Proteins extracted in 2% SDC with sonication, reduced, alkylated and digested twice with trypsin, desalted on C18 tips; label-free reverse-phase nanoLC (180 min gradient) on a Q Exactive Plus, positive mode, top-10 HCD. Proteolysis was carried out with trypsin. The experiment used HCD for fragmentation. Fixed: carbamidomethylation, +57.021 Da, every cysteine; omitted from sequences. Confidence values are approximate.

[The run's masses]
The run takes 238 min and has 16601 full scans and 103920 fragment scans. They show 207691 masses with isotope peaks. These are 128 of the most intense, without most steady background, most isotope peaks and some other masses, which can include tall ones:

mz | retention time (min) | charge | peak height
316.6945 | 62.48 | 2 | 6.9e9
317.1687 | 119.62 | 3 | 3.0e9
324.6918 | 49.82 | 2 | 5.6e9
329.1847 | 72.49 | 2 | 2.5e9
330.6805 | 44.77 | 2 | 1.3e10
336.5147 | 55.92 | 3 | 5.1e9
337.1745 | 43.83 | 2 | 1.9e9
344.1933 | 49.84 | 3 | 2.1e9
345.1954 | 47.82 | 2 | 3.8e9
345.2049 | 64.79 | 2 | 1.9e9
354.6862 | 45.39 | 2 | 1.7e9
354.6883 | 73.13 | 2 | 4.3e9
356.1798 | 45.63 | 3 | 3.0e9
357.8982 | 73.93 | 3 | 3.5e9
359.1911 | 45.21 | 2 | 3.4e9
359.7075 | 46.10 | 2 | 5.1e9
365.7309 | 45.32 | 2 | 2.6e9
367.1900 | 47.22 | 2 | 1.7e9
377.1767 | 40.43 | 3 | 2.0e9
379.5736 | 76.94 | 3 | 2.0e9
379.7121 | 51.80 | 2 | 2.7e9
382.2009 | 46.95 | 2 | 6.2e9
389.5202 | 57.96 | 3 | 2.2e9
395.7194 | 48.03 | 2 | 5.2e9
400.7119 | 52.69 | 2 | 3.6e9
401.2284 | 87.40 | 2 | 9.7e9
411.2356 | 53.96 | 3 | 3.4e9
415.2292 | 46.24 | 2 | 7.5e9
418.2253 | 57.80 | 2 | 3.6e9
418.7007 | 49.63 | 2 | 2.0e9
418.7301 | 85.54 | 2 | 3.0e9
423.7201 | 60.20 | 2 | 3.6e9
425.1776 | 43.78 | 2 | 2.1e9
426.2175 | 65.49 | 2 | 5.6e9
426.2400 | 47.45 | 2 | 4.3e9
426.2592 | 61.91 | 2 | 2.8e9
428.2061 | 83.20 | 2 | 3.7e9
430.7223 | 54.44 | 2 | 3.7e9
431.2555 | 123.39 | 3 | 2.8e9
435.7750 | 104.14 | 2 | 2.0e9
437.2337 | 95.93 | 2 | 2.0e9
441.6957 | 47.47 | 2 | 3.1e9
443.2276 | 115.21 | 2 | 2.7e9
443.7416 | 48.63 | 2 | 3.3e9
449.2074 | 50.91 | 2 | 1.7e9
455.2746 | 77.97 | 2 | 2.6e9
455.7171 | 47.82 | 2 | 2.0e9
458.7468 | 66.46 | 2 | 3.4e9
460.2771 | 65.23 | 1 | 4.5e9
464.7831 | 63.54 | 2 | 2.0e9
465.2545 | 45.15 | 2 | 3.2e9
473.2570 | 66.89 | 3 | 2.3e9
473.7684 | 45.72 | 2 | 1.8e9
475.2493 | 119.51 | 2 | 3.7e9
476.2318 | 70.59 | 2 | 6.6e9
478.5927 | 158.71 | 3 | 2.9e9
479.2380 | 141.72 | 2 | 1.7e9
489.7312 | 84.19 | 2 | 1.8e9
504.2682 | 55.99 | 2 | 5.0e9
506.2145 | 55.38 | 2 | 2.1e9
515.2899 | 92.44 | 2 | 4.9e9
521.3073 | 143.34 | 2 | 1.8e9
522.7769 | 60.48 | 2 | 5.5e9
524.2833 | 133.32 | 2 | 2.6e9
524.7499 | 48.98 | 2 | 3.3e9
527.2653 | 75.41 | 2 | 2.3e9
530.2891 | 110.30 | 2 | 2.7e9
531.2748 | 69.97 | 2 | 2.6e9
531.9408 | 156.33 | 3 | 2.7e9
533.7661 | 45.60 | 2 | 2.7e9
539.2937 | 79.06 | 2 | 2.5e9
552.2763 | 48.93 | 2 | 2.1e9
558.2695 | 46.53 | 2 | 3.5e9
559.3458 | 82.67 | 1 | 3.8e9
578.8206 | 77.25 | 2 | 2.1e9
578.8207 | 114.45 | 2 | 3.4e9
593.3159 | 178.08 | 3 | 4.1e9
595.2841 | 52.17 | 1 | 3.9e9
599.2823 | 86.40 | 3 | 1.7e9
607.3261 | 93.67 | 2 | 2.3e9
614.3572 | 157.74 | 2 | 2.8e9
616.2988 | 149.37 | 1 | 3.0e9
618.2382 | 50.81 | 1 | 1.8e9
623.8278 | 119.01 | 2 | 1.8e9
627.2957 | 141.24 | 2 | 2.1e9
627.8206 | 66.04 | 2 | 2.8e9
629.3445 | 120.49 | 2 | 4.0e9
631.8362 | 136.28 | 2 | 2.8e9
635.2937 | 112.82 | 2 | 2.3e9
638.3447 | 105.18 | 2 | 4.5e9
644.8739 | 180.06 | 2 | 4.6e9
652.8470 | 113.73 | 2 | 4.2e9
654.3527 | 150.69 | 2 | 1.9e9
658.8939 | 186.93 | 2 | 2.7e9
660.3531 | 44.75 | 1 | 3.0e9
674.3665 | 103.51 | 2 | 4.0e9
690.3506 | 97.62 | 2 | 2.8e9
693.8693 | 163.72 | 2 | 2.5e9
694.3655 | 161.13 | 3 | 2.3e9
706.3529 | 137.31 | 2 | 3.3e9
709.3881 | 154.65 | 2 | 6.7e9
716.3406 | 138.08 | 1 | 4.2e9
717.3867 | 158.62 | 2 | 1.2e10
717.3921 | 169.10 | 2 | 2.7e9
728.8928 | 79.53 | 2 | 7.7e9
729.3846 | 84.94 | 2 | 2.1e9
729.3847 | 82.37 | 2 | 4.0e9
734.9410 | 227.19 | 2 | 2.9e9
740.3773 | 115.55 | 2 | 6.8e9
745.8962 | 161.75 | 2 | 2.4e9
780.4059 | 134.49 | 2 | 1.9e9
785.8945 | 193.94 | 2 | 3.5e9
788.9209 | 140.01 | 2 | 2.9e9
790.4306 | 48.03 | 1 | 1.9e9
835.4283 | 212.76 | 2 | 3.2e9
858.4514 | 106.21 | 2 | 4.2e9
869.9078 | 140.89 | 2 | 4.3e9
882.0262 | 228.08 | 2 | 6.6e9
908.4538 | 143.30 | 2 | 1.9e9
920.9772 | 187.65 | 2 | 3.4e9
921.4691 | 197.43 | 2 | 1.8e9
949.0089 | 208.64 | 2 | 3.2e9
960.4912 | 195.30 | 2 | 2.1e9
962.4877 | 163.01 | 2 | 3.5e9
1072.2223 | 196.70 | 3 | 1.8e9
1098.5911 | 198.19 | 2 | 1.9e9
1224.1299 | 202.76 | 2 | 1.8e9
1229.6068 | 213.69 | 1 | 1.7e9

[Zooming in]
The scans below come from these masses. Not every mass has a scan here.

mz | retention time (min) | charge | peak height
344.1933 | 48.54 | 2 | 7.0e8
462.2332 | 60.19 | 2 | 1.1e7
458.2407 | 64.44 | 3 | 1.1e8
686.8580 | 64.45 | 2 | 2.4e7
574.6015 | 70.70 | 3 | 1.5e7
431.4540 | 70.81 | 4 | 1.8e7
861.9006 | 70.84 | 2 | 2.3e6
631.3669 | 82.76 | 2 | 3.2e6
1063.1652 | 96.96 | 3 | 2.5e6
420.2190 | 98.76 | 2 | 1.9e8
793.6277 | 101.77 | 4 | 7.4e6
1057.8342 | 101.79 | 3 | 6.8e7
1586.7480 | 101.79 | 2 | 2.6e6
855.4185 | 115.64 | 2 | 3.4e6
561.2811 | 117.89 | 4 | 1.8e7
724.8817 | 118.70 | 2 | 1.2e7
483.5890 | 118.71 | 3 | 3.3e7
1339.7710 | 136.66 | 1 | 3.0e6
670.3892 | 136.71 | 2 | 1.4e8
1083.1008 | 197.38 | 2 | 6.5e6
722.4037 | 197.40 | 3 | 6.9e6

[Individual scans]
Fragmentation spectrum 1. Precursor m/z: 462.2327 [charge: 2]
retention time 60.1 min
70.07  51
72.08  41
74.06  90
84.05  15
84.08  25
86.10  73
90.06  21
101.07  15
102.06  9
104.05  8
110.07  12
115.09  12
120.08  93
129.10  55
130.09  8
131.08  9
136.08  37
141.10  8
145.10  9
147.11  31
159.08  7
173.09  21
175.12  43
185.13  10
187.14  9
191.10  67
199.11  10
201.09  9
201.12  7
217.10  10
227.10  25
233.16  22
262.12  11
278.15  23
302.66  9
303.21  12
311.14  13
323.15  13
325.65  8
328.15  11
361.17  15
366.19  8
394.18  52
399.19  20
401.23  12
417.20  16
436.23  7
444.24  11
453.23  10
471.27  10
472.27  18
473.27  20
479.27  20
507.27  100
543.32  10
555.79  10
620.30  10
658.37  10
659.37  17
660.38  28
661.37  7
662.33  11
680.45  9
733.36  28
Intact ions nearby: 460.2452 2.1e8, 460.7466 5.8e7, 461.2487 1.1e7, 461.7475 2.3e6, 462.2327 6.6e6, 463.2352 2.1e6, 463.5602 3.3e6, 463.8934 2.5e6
Ranking:
1. AGGHAIPETA (secure, 99%)
Identified fragments: 90.06 [y(1)] | 191.10 [y(2)] | 417.20 [y(4)] | 323.15 [b(4)] | 394.18 [b(5)] | 507.27 [b(6)] | 302.66 [b(7)++] | 733.36 [b(8)] | 173.09 [y(2)-H2O] | 399.19 [y(4)-H2O] | 101.07 [a(2)] | 366.19 [a(5)] | 479.27 [a(6)] | 453.23 [precursor-H2O++] | 328.15 [PET internal] | 70.07 [imm. P] | 74.06 [imm. T] | 84.05 [imm. E-H2O] | 86.10 [imm. L/I] | 102.06 [imm. E] | 110.07 [imm. H]

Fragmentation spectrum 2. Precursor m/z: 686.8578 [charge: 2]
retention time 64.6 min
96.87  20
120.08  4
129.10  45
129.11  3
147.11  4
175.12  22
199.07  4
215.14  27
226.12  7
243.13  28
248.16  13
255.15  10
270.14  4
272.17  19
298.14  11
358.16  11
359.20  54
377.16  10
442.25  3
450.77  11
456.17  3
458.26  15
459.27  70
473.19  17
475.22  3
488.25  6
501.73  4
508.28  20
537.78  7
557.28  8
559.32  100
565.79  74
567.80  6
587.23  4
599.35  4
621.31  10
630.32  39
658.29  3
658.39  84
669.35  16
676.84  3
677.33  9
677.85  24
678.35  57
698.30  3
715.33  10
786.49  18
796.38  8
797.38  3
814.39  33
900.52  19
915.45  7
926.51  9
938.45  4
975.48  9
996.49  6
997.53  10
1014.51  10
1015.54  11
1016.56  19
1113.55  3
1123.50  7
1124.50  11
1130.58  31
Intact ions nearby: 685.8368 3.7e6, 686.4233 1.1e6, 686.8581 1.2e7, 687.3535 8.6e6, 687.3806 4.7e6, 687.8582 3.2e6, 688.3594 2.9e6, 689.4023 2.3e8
Ranking:
1. LEDDNKVTVSPR (secure, 99%)
Identified fragments: 175.12 [y(1)] | 272.17 [y(2)] | 359.20 [y(3)] | 559.32 [y(5)] | 658.39 [y(6)] | 786.49 [y(7)] | 900.52 [y(8)] | 450.77 [y(8)++] | 1015.54 [y(9)] | 508.28 [y(9)++] | 1130.58 [y(10)] | 565.79 [y(10)++] | 630.32 [y(11)++] | 243.13 [b(2)] | 358.16 [b(3)] | 473.19 [b(4)] | 587.23 [b(5)] | 715.33 [b(6)] | 814.39 [b(7)] | 915.45 [b(8)] | 1014.51 [b(9)] | 255.15 [y(2)-NH3] | 442.25 [y(8)-NH3++] | 1113.55 [y(10)-NH3] | 557.28 [y(10)-NH3++] | 621.31 [y(11)-H2O++] | 698.30 [b(6)-NH3] | 796.38 [b(7)-H2O] | 797.38 [b(7)-NH3] | 996.49 [b(9)-H2O] | 215.14 [a(2)] | 677.85 [precursor-H2O++] | 678.35 [precursor-NH3++] | 129.11 [imm. R]

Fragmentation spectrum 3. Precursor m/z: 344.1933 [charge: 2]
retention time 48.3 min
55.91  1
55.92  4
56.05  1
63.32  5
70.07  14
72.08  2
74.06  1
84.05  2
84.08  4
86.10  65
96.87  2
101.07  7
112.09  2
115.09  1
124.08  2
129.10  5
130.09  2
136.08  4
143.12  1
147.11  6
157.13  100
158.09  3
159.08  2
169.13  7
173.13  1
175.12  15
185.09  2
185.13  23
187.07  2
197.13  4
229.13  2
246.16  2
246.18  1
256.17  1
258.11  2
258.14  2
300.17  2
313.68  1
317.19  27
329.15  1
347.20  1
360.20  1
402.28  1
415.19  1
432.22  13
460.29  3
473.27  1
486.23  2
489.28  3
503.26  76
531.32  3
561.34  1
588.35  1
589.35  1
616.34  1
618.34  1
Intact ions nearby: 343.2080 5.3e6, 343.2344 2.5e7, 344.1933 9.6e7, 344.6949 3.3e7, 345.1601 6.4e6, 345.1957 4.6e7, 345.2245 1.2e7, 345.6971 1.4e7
Ranking:
1. AIADAAR (favoured, 65%)
2. ALADAAR (outside chance, 35%)
The I/L forms fit the peaks equally well.
Identified fragments under the best match: 175.12 [y(1)] | 246.16 [y(2)] | 317.19 [y(3)] | 432.22 [y(4)] | 503.26 [y(5)] | 616.34 [y(6)] | 185.13 [b(2)] | 256.17 [b(3)] | 158.09 [y(1)-NH3] | 229.13 [y(2)-NH3] | 300.17 [y(3)-NH3] | 415.19 [y(4)-NH3] | 486.23 [y(5)-NH3] | 157.13 [a(2)] | 159.08 [AD-CO internal] | 187.07 [AD internal] | 258.11 [ADA internal] | 329.15 [ADAA internal] | 86.10 [imm. L/I] | 112.09 [imm. R-NH3]

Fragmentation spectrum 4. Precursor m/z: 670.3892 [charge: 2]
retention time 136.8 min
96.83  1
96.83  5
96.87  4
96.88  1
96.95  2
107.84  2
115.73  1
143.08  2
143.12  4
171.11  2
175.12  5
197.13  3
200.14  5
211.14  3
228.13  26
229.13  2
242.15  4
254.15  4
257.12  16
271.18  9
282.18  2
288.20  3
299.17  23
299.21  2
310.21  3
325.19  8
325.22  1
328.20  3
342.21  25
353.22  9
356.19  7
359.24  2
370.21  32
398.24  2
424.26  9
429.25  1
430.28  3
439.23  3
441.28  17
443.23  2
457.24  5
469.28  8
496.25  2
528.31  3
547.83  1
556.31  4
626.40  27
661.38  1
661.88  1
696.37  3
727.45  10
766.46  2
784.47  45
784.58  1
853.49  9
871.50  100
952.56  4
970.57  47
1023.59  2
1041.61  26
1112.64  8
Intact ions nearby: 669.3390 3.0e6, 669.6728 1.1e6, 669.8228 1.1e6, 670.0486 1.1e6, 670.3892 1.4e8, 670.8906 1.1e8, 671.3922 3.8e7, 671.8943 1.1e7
Ranking:
1. GGIAAVSGTPVAALR (secure, 99%)
Identified fragments: 175.12 [y(1)] | 288.20 [y(2)] | 359.24 [y(3)] | 430.28 [y(4)] | 626.40 [y(6)] | 727.45 [y(7)] | 784.47 [y(8)] | 871.50 [y(9)] | 970.57 [y(10)] | 1041.61 [y(11)] | 1112.64 [y(12)] | 228.13 [b(3)] | 299.17 [b(4)] | 370.21 [b(5)] | 469.28 [b(6)] | 556.31 [b(7)] | 271.18 [y(2)-NH3] | 342.21 [y(3)-NH3] | 766.46 [y(8)-H2O] | 853.49 [y(9)-H2O] | 952.56 [y(10)-H2O] | 547.83 [y(12)-H2O++] | 696.37 [b(9)-H2O] | 200.14 [a(3)] | 441.28 [a(6)] | 528.31 [a(7)] | 661.88 [precursor-NH3++] | 143.08 [AA internal] | 143.12 [GI-CO internal] | 171.11 [GI internal] | 197.13 [PV internal] | 242.15 [GIA internal]

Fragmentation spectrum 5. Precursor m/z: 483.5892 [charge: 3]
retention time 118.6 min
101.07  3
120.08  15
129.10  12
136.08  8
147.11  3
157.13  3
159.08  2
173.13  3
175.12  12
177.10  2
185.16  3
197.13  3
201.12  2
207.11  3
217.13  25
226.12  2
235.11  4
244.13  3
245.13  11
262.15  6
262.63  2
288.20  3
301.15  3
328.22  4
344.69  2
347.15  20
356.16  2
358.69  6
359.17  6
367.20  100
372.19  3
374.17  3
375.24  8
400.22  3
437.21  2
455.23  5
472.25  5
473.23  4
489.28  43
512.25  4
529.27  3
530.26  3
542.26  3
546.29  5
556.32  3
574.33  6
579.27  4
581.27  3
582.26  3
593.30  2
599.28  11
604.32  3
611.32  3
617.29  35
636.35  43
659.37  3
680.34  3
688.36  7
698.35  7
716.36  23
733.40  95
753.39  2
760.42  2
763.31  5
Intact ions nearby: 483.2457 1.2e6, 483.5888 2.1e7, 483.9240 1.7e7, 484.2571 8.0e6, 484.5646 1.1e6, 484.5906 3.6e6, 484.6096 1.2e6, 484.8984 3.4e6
Ranking:
1. DKGATSGVPFNLSR (secure, 98%)
Identified fragments: 175.12 [y(1)] | 262.15 [y(2)] | 375.24 [y(3)] | 489.28 [y(4)] | 636.35 [y(5)] | 733.40 [y(6)] | 367.20 [y(6)++] | 244.13 [b(2)] | 301.15 [b(3)] | 372.19 [b(4)] | 473.23 [b(5)] | 617.29 [b(7)] | 716.36 [b(8)] | 245.13 [y(2)-NH3] | 472.25 [y(4)-NH3] | 358.69 [y(6)-NH3++] | 226.12 [b(2)-H2O] | 455.23 [b(5)-H2O] | 542.26 [b(6)-H2O] | 599.28 [b(7)-H2O] | 698.35 [b(8)-H2O] | 688.36 [a(8)] | 173.13 [LS-CO internal] | 197.13 [VP internal] | 201.12 [LS internal] | 120.08 [imm. F]

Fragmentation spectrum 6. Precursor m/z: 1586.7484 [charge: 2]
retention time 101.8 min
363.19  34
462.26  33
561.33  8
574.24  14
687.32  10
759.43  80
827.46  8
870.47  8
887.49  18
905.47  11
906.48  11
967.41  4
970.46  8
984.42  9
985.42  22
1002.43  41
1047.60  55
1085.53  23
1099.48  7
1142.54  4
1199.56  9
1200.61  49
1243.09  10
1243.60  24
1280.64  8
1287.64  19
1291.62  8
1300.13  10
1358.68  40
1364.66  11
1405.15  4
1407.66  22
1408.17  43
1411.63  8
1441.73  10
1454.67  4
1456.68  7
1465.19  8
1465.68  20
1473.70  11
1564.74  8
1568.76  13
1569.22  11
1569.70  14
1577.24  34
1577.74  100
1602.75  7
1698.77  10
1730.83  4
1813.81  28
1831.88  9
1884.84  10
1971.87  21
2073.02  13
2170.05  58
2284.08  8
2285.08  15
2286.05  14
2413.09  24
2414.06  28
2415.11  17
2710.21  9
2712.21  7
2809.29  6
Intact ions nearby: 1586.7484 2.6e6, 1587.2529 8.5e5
Ranking:
1. IEDSEISNNPPGSTKEDASPSEQPTVVSEK selected as M+1 (secure, 99%)
Identified fragments: 363.19 [y(3)] | 462.26 [y(4)] | 561.33 [y(5)] | 759.43 [y(7)] | 887.49 [y(8)] | 1200.61 [y(11)] | 1287.64 [y(12)] | 1358.68 [y(13)] | 1473.70 [y(14)] | 1602.75 [y(15)] | 1730.83 [y(16)] | 1831.88 [y(17)] | 2073.02 [y(20)] | 2170.05 [y(21)] | 1085.53 [y(21)++] | 2284.08 [y(22)] | 1142.54 [y(22)++] | 1199.56 [y(23)++] | 1243.09 [y(24)++] | 1407.66 [y(27)++] | 1465.19 [y(28)++] | 574.24 [b(5)] | 687.32 [b(6)] | 1002.43 [b(9)] | 1099.48 [b(10)] | 1698.77 [b(16)] | 1813.81 [b(17)] | 1884.84 [b(18)] | 1971.87 [b(19)] | 2413.09 [b(23)] | 2710.21 [b(26)] | 2809.29 [b(27)] | 1405.15 [b(27)++] | 870.47 [y(8)-NH3] | 1456.68 [y(14)-NH3] | 984.42 [b(9)-H2O] | 985.42 [b(9)-NH3] | 1577.24 [precursor-H2O++] | 1577.74 [precursor-NH3++] | 1243.60 [y(24)++ isotope] | 1408.17 [y(27)++ isotope] | 2285.08 [y(22) isotope]

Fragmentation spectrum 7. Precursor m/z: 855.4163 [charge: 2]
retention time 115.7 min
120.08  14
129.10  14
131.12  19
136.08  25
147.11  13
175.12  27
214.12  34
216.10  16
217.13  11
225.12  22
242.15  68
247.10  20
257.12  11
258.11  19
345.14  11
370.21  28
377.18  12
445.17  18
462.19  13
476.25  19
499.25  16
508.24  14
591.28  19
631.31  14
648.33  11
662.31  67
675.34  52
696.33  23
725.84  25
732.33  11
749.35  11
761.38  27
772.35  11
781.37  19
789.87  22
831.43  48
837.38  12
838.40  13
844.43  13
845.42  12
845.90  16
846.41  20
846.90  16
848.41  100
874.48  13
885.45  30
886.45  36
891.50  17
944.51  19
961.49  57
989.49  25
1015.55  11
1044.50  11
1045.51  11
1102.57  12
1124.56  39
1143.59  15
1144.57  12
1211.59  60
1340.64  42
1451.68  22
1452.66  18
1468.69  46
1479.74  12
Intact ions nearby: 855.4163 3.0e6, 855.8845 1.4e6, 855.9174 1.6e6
Ranking:
1. IQQESYLSVADNSGAK (probable, 90%)
Identified fragments: 147.11 [y(1)] | 476.25 [y(5)] | 591.28 [y(6)] | 662.31 [y(7)] | 761.38 [y(8)] | 848.41 [y(9)] | 961.49 [y(10)] | 1124.56 [y(11)] | 1211.59 [y(12)] | 1340.64 [y(13)] | 1468.69 [y(14)] | 242.15 [b(2)] | 370.21 [b(3)] | 499.25 [b(4)] | 749.35 [b(6)] | 129.10 [y(1)-H2O] | 1451.68 [y(14)-NH3] | 725.84 [y(14)-H2O++] | 789.87 [y(15)-H2O++] | 225.12 [b(2)-NH3] | 732.33 [b(6)-NH3] | 844.43 [b(7)-H2O] | 846.41 [precursor-H2O++] | 846.90 [precursor-NH3++] | 216.10 [SGA internal] | 257.12 [QQ internal] | 258.11 [QE internal] | 345.14 [QES internal] | 136.08 [imm. Y]

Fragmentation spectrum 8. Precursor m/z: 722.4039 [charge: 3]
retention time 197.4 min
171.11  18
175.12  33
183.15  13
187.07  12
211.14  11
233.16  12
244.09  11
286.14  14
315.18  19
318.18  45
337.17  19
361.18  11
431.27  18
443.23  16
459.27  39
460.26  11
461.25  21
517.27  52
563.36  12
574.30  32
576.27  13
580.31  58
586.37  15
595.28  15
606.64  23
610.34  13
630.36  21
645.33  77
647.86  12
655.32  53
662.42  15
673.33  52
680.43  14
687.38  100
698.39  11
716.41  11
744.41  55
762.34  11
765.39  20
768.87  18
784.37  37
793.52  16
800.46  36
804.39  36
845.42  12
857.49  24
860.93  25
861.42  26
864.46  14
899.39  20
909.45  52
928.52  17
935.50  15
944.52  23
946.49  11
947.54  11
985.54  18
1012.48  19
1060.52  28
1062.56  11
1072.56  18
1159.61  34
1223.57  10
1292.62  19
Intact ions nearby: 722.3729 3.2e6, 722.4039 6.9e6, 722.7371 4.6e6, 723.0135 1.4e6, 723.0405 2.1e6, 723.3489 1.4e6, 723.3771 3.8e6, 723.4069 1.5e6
Ranking:
1. VPVIATVIGEGGSGGALGIGVADR (secure, 99%)
Identified fragments: 175.12 [y(1)] | 361.18 [y(3)] | 460.26 [y(4)] | 517.27 [y(5)] | 630.36 [y(6)] | 687.38 [y(7)] | 800.46 [y(8)] | 928.52 [y(10)] | 985.54 [y(11)] | 1072.56 [y(12)] | 935.50 [y(21)++] | 680.43 [b(7)] | 793.52 [b(8)] | 563.36 [b(6)-H2O] | 662.42 [b(7)-H2O] | 716.41 [precursor-H2O+++] | 244.09 [GEG internal] | 286.14 [VAD internal]
Likely co-fragmented peptide: TPFLGTVTENYSLVADGGIGR [z=3] - 459.27 [y(5)] | 645.33 [y(7)] | 744.41 [y(8)] | 944.52 [y(10)] | 946.49 [b(9)]

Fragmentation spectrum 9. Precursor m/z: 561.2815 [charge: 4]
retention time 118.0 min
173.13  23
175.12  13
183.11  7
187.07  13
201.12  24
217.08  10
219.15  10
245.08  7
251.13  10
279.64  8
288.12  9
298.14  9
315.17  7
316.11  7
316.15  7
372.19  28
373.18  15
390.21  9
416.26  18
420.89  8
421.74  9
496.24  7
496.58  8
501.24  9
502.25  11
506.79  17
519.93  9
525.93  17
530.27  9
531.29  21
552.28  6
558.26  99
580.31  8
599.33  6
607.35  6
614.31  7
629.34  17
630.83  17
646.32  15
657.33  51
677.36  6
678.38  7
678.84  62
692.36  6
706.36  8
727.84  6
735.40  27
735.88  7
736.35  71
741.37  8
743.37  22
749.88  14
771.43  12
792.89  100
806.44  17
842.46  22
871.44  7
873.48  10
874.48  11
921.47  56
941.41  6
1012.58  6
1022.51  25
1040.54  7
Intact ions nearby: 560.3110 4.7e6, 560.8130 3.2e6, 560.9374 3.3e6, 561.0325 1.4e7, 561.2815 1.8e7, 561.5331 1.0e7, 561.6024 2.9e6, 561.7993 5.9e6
Ranking:
1. RSEQGVLDCRPISPDDLQR selected as M+1 (secure, 99%)
Identified fragments: 175.12 [y(1)] | 416.26 [y(3)] | 531.29 [y(4)] | 646.32 [y(5)] | 743.37 [y(6)] | 372.19 [y(6)++] | 1040.54 [y(9)] | 678.84 [y(11)++] | 736.35 [y(12)++] | 792.89 [y(13)++] | 373.18 [b(3)] | 501.24 [b(4)] | 251.13 [b(4)++] | 558.26 [b(5)] | 279.64 [b(5)++] | 657.33 [b(6)] | 706.36 [b(12)++] | 749.88 [b(13)++] | 727.84 [y(12)-NH3++] | 741.37 [b(13)-NH3++] | 530.27 [a(5)] | 629.34 [a(6)] | 173.13 [IS-CO internal] | 183.11 [IS-H2O internal] | 201.12 [IS internal] | 217.08 [SE internal] | 502.25 [b(4) isotope]

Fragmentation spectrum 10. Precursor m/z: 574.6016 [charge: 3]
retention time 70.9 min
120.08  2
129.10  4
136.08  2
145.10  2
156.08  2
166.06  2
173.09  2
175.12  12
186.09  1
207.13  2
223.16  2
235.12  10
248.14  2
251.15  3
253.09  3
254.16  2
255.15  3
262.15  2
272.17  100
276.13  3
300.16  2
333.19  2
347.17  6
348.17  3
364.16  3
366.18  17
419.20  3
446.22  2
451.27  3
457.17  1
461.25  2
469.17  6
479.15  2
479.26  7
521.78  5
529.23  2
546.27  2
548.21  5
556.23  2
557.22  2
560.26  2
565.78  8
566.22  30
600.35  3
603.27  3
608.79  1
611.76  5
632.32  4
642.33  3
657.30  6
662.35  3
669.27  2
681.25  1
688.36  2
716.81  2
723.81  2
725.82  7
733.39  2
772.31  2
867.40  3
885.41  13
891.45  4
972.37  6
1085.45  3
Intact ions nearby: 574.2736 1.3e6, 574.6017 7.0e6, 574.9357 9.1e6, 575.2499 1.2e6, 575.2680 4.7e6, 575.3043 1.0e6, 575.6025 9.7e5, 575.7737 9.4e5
Ranking:
1. IDHLYQDPHESDPR (secure, 99%)
Identified fragments: 175.12 [y(1)] | 272.17 [y(2)] | 603.27 [y(5)] | 419.20 [y(7)++] | 366.18 [b(3)] | 479.26 [b(4)] | 642.33 [b(5)] | 885.41 [b(7)] | 560.26 [b(9)++] | 725.82 [b(12)++] | 254.16 [y(2)-H2O] | 255.15 [y(2)-NH3] | 348.17 [b(3)-H2O] | 461.25 [b(4)-H2O] | 867.40 [b(7)-H2O] | 716.81 [b(12)-H2O++] | 451.27 [a(4)] | 207.13 [PH-CO internal] | 223.16 [HL-CO internal] | 235.12 [PH internal] | 251.15 [HL internal] | 253.09 [DH internal] | 364.16 [PHE internal] | 469.17 [HESD internal] | 566.22 [PHESD internal] | 136.08 [imm. Y]

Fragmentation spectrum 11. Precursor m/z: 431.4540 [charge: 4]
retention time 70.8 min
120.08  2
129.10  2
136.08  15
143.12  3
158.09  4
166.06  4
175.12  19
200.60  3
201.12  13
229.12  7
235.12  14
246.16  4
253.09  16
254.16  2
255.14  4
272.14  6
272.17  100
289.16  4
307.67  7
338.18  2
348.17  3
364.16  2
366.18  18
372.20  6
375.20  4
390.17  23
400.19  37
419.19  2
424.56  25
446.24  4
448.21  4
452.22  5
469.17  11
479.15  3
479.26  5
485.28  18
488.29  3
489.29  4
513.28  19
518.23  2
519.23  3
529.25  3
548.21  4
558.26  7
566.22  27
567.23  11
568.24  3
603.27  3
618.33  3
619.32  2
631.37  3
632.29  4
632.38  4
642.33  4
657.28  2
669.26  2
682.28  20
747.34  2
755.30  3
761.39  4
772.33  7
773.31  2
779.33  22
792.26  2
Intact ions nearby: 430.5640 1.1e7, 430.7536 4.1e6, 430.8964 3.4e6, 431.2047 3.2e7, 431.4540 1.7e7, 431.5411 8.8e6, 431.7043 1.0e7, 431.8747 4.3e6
Ranking:
1. IDHLYQDPHESDPR selected as M+1 (secure, 99%)
Identified fragments: 175.12 [y(1)] | 272.17 [y(2)] | 603.27 [y(5)] | 747.34 [y(12)++] | 229.12 [b(2)] | 366.18 [b(3)] | 479.26 [b(4)] | 642.33 [b(5)] | 158.09 [y(1)-NH3] | 254.16 [y(2)-H2O] | 255.14 [y(2)-NH3] | 348.17 [b(3)-H2O] | 201.12 [a(2)] | 338.18 [a(3)] | 364.16 [PHE internal] | 469.17 [HESD internal] | 566.22 [PHESD internal] | 136.08 [imm. Y]

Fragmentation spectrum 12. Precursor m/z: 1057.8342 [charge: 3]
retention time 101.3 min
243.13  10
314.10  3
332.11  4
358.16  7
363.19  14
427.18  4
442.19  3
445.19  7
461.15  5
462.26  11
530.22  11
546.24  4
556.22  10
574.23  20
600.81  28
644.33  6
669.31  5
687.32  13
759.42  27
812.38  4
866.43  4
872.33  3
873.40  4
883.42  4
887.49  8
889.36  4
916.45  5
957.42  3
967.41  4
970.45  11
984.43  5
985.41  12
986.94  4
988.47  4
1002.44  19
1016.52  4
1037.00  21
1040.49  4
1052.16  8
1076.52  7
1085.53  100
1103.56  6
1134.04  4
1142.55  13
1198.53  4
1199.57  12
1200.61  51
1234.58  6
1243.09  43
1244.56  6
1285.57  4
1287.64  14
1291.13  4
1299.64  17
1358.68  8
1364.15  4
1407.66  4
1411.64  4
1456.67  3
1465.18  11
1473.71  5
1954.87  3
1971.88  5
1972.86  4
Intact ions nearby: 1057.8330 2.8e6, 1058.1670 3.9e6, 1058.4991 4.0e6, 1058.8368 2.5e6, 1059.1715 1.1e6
Ranking:
1. IEDSEISNNPPGSTKEDASPSEQPTVVSEK (secure, 99%)
Identified fragments: 363.19 [y(3)] | 462.26 [y(4)] | 759.42 [y(7)] | 887.49 [y(8)] | 1016.52 [y(9)] | 1103.56 [y(10)] | 1200.61 [y(11)] | 600.81 [y(11)++] | 1287.64 [y(12)] | 644.33 [y(12)++] | 1358.68 [y(13)] | 1473.71 [y(14)] | 916.45 [y(17)++] | 1037.00 [y(20)++] | 1085.53 [y(21)++] | 1142.55 [y(22)++] | 1199.57 [y(23)++] | 1243.09 [y(24)++] | 1299.64 [y(25)++] | 1364.15 [y(26)++] | 1407.66 [y(27)++] | 1465.18 [y(28)++] | 243.13 [b(2)] | 358.16 [b(3)] | 445.19 [b(4)] | 574.23 [b(5)] | 687.32 [b(6)] | 1002.44 [b(9)] | 1971.88 [b(19)] | 1456.67 [y(14)-NH3] | 1076.52 [y(21)-H2O++] | 1134.04 [y(22)-NH3++] | 1234.58 [y(24)-NH3++] | 1291.13 [y(25)-NH3++] | 427.18 [b(4)-H2O] | 556.22 [b(5)-H2O] | 669.31 [b(6)-H2O] | 984.43 [b(9)-H2O] | 985.41 [b(9)-NH3] | 1198.53 [b(23)-NH3++] | 546.24 [a(5)] | 1052.16 [precursor-NH3+++] | 314.10 [EDS-H2O internal] | 332.11 [EDS internal] | 442.19 [PSEQ internal] | 461.15 [EDSE internal]

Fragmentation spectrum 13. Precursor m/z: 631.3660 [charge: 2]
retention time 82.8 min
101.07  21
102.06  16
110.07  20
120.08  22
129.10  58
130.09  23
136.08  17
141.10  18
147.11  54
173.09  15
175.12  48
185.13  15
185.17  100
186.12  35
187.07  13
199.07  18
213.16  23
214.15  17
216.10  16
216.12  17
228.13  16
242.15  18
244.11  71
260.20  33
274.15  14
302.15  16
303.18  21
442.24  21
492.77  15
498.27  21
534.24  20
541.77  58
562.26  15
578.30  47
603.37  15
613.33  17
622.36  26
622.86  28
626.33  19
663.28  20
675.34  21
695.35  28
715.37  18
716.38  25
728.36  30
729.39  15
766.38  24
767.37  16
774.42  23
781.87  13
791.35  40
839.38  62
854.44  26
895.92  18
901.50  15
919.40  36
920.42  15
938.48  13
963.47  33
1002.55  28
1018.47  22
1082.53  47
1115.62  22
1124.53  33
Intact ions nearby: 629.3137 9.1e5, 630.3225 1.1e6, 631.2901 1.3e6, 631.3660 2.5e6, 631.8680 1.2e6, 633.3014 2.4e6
Ranking:
1. RLYPQATATLK (outside chance, 30%)
2. anything else (favoured, 70%)
Identified fragments: 147.11 [y(1)] | 260.20 [y(2)] | 729.39 [b(6)] | 901.50 [b(8)] | 1002.55 [b(9)] | 1115.62 [b(10)] | 129.10 [y(1)-H2O] | 130.09 [y(1)-NH3] | 442.24 [b(8)-H2O++] | 492.77 [b(9)-H2O++] | 622.36 [precursor-H2O++] | 622.86 [precursor-NH3++] | 101.07 [imm. Q] | 136.08 [imm. Y]

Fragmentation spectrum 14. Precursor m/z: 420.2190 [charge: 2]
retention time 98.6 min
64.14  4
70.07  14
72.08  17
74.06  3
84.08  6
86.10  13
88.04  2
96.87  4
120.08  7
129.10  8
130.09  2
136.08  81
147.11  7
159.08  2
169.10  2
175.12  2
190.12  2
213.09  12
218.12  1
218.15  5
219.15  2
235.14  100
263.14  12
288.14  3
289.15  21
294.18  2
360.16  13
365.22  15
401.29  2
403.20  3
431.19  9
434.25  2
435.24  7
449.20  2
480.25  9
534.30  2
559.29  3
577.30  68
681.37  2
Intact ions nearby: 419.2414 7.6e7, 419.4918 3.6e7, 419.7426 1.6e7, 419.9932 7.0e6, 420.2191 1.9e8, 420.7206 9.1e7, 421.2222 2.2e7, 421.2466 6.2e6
Ranking:
1. YVPDFAK (secure, 99%)
Identified fragments: 147.11 [y(1)] | 218.15 [y(2)] | 365.22 [y(3)] | 480.25 [y(4)] | 577.30 [y(5)] | 289.15 [y(5)++] | 263.14 [b(2)] | 129.10 [y(1)-H2O] | 130.09 [y(1)-NH3] | 559.29 [y(5)-H2O] | 235.14 [a(2)] | 213.09 [PD internal] | 360.16 [PDF internal] | 431.19 [PDFA internal] | 70.07 [imm. P] | 72.08 [imm. V] | 84.08 [imm. K-NH3] | 88.04 [imm. D] | 120.08 [imm. F] | 136.08 [imm. Y]

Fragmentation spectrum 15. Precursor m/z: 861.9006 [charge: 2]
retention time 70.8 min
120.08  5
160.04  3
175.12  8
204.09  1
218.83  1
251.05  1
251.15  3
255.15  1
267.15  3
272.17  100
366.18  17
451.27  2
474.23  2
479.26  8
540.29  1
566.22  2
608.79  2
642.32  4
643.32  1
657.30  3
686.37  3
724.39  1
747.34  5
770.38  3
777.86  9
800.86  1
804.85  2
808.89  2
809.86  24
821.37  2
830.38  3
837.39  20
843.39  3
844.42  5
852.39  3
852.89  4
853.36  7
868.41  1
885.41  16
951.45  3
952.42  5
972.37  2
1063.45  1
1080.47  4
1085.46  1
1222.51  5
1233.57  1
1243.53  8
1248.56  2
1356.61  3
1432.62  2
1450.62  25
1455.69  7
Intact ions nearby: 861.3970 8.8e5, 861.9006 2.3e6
Ranking:
1. IDHLYQDPHESDPR selected as M+1 (secure, 99%)
Identified fragments: 175.12 [y(1)] | 272.17 [y(2)] | 474.23 [y(4)] | 837.39 [y(7)] | 952.42 [y(8)] | 1080.47 [y(9)] | 1243.53 [y(10)] | 1356.61 [y(11)] | 747.34 [y(12)++] | 804.85 [y(13)++] | 366.18 [b(3)] | 479.26 [b(4)] | 642.32 [b(5)] | 770.38 [b(6)] | 885.41 [b(7)] | 1248.56 [b(10)] | 1450.62 [b(12)] | 255.15 [y(2)-NH3] | 1063.45 [y(9)-NH3] | 1432.62 [b(12)-H2O] | 451.27 [a(4)] | 852.39 [precursor-H2O++] | 852.89 [precursor-NH3++] | 251.15 [HL internal] | 566.22 [PHESD internal]

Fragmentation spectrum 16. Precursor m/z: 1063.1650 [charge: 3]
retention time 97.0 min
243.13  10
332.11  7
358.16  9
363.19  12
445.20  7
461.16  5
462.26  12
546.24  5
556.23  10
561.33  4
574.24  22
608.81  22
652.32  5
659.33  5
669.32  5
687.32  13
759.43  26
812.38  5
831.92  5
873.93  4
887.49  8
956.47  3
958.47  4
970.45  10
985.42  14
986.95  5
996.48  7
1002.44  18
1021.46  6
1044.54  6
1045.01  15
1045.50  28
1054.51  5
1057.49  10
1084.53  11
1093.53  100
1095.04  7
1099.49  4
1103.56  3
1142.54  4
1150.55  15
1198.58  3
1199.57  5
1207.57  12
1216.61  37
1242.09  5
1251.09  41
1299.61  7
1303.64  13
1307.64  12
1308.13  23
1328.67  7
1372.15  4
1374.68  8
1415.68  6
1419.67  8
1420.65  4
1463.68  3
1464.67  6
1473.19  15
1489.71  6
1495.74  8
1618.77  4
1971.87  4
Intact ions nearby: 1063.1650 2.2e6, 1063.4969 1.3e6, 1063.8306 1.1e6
Compared with scan 12, the neutral mass is about 15.99 Da heavier. Recurring here: scan 12's b(6), b(9), b(19), y(3), y(4), y(7), y(8) and y(10). Moved by the same mass, divided by the ion's charge: that scan's y(11) to 1216.61, y(11)++ to 608.81, y(12) to 1303.64, y(12)++ to 652.32, y(13) to 1374.68.
Ranking:
1. IEDSEISNNPPGSTKEDASP[Oxidation]SEQPTVVSEK (probable, 90%)
Identified fragments: 363.19 [y(3)] | 462.26 [y(4)] | 561.33 [y(5)] | 759.43 [y(7)] | 887.49 [y(8)] | 1103.56 [y(10)] | 1216.61 [y(11)] | 608.81 [y(11)++] | 1303.64 [y(12)] | 652.32 [y(12)++] | 1374.68 [y(13)] | 1489.71 [y(14)] | 1618.77 [y(15)] | 873.93 [y(16)++] | 996.48 [y(19)++] | 1045.01 [y(20)++] | 1093.53 [y(21)++] | 1150.55 [y(22)++] | 1207.57 [y(23)++] | 1251.09 [y(24)++] | 1307.64 [y(25)++] | 1372.15 [y(26)++] | 1415.68 [y(27)++] | 1473.19 [y(28)++] | 243.13 [b(2)] | 358.16 [b(3)] | 445.20 [b(4)] | 574.24 [b(5)] | 687.32 [b(6)] | 1002.44 [b(9)] | 1099.49 [b(10)] | 1971.87 [b(19)] | 1198.58 [y(11)-H2O] | 1199.57 [y(11)-NH3] | 1084.53 [y(21)-H2O++] | 1242.09 [y(24)-H2O++] | 1464.67 [y(28)-NH3++] | 556.23 [b(5)-H2O] | 669.32 [b(6)-H2O] | 985.42 [b(9)-NH3] | 546.24 [a(5)] | 1057.49 [precursor-NH3+++] | 332.11 [EDS internal] | 461.16 [EDSE internal] | 1045.50 [y(20)++ isotope]

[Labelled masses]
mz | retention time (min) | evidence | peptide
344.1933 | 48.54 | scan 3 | AIADAAR (I or L uncertain)
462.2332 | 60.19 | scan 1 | AGGHAIPETA
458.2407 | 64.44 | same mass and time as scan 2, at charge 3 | LEDDNKVTVSPR
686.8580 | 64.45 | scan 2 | LEDDNKVTVSPR
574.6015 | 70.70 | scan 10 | IDHLYQDPHESDPR
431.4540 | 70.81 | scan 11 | IDHLYQDPHESDPR selected as M+1
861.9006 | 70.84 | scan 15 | IDHLYQDPHESDPR selected as M+1
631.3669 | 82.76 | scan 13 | RLYPQATATLK (only a guess)
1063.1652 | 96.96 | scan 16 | IEDSEISNNPPGSTKEDASP[Oxidation]SEQPTVVSEK
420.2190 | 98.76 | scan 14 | YVPDFAK
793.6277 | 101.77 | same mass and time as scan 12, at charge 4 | IEDSEISNNPPGSTKEDASPSEQPTVVSEK
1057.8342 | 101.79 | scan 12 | IEDSEISNNPPGSTKEDASPSEQPTVVSEK
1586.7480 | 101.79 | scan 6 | IEDSEISNNPPGSTKEDASPSEQPTVVSEK selected as M+1
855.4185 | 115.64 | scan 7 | IQQESYLSVADNSGAK
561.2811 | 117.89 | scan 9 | RSEQGVLDCRPISPDDLQR selected as M+1
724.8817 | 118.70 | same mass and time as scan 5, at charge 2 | DKGATSGVPFNLSR
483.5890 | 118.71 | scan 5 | DKGATSGVPFNLSR
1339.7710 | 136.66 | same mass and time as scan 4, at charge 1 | GGIAAVSGTPVAALR
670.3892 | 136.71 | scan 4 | GGIAAVSGTPVAALR
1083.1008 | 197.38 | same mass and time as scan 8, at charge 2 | VPVIATVIGEGGSGGALGIGVADR
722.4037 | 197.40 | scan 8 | VPVIATVIGEGGSGGALGIGVADR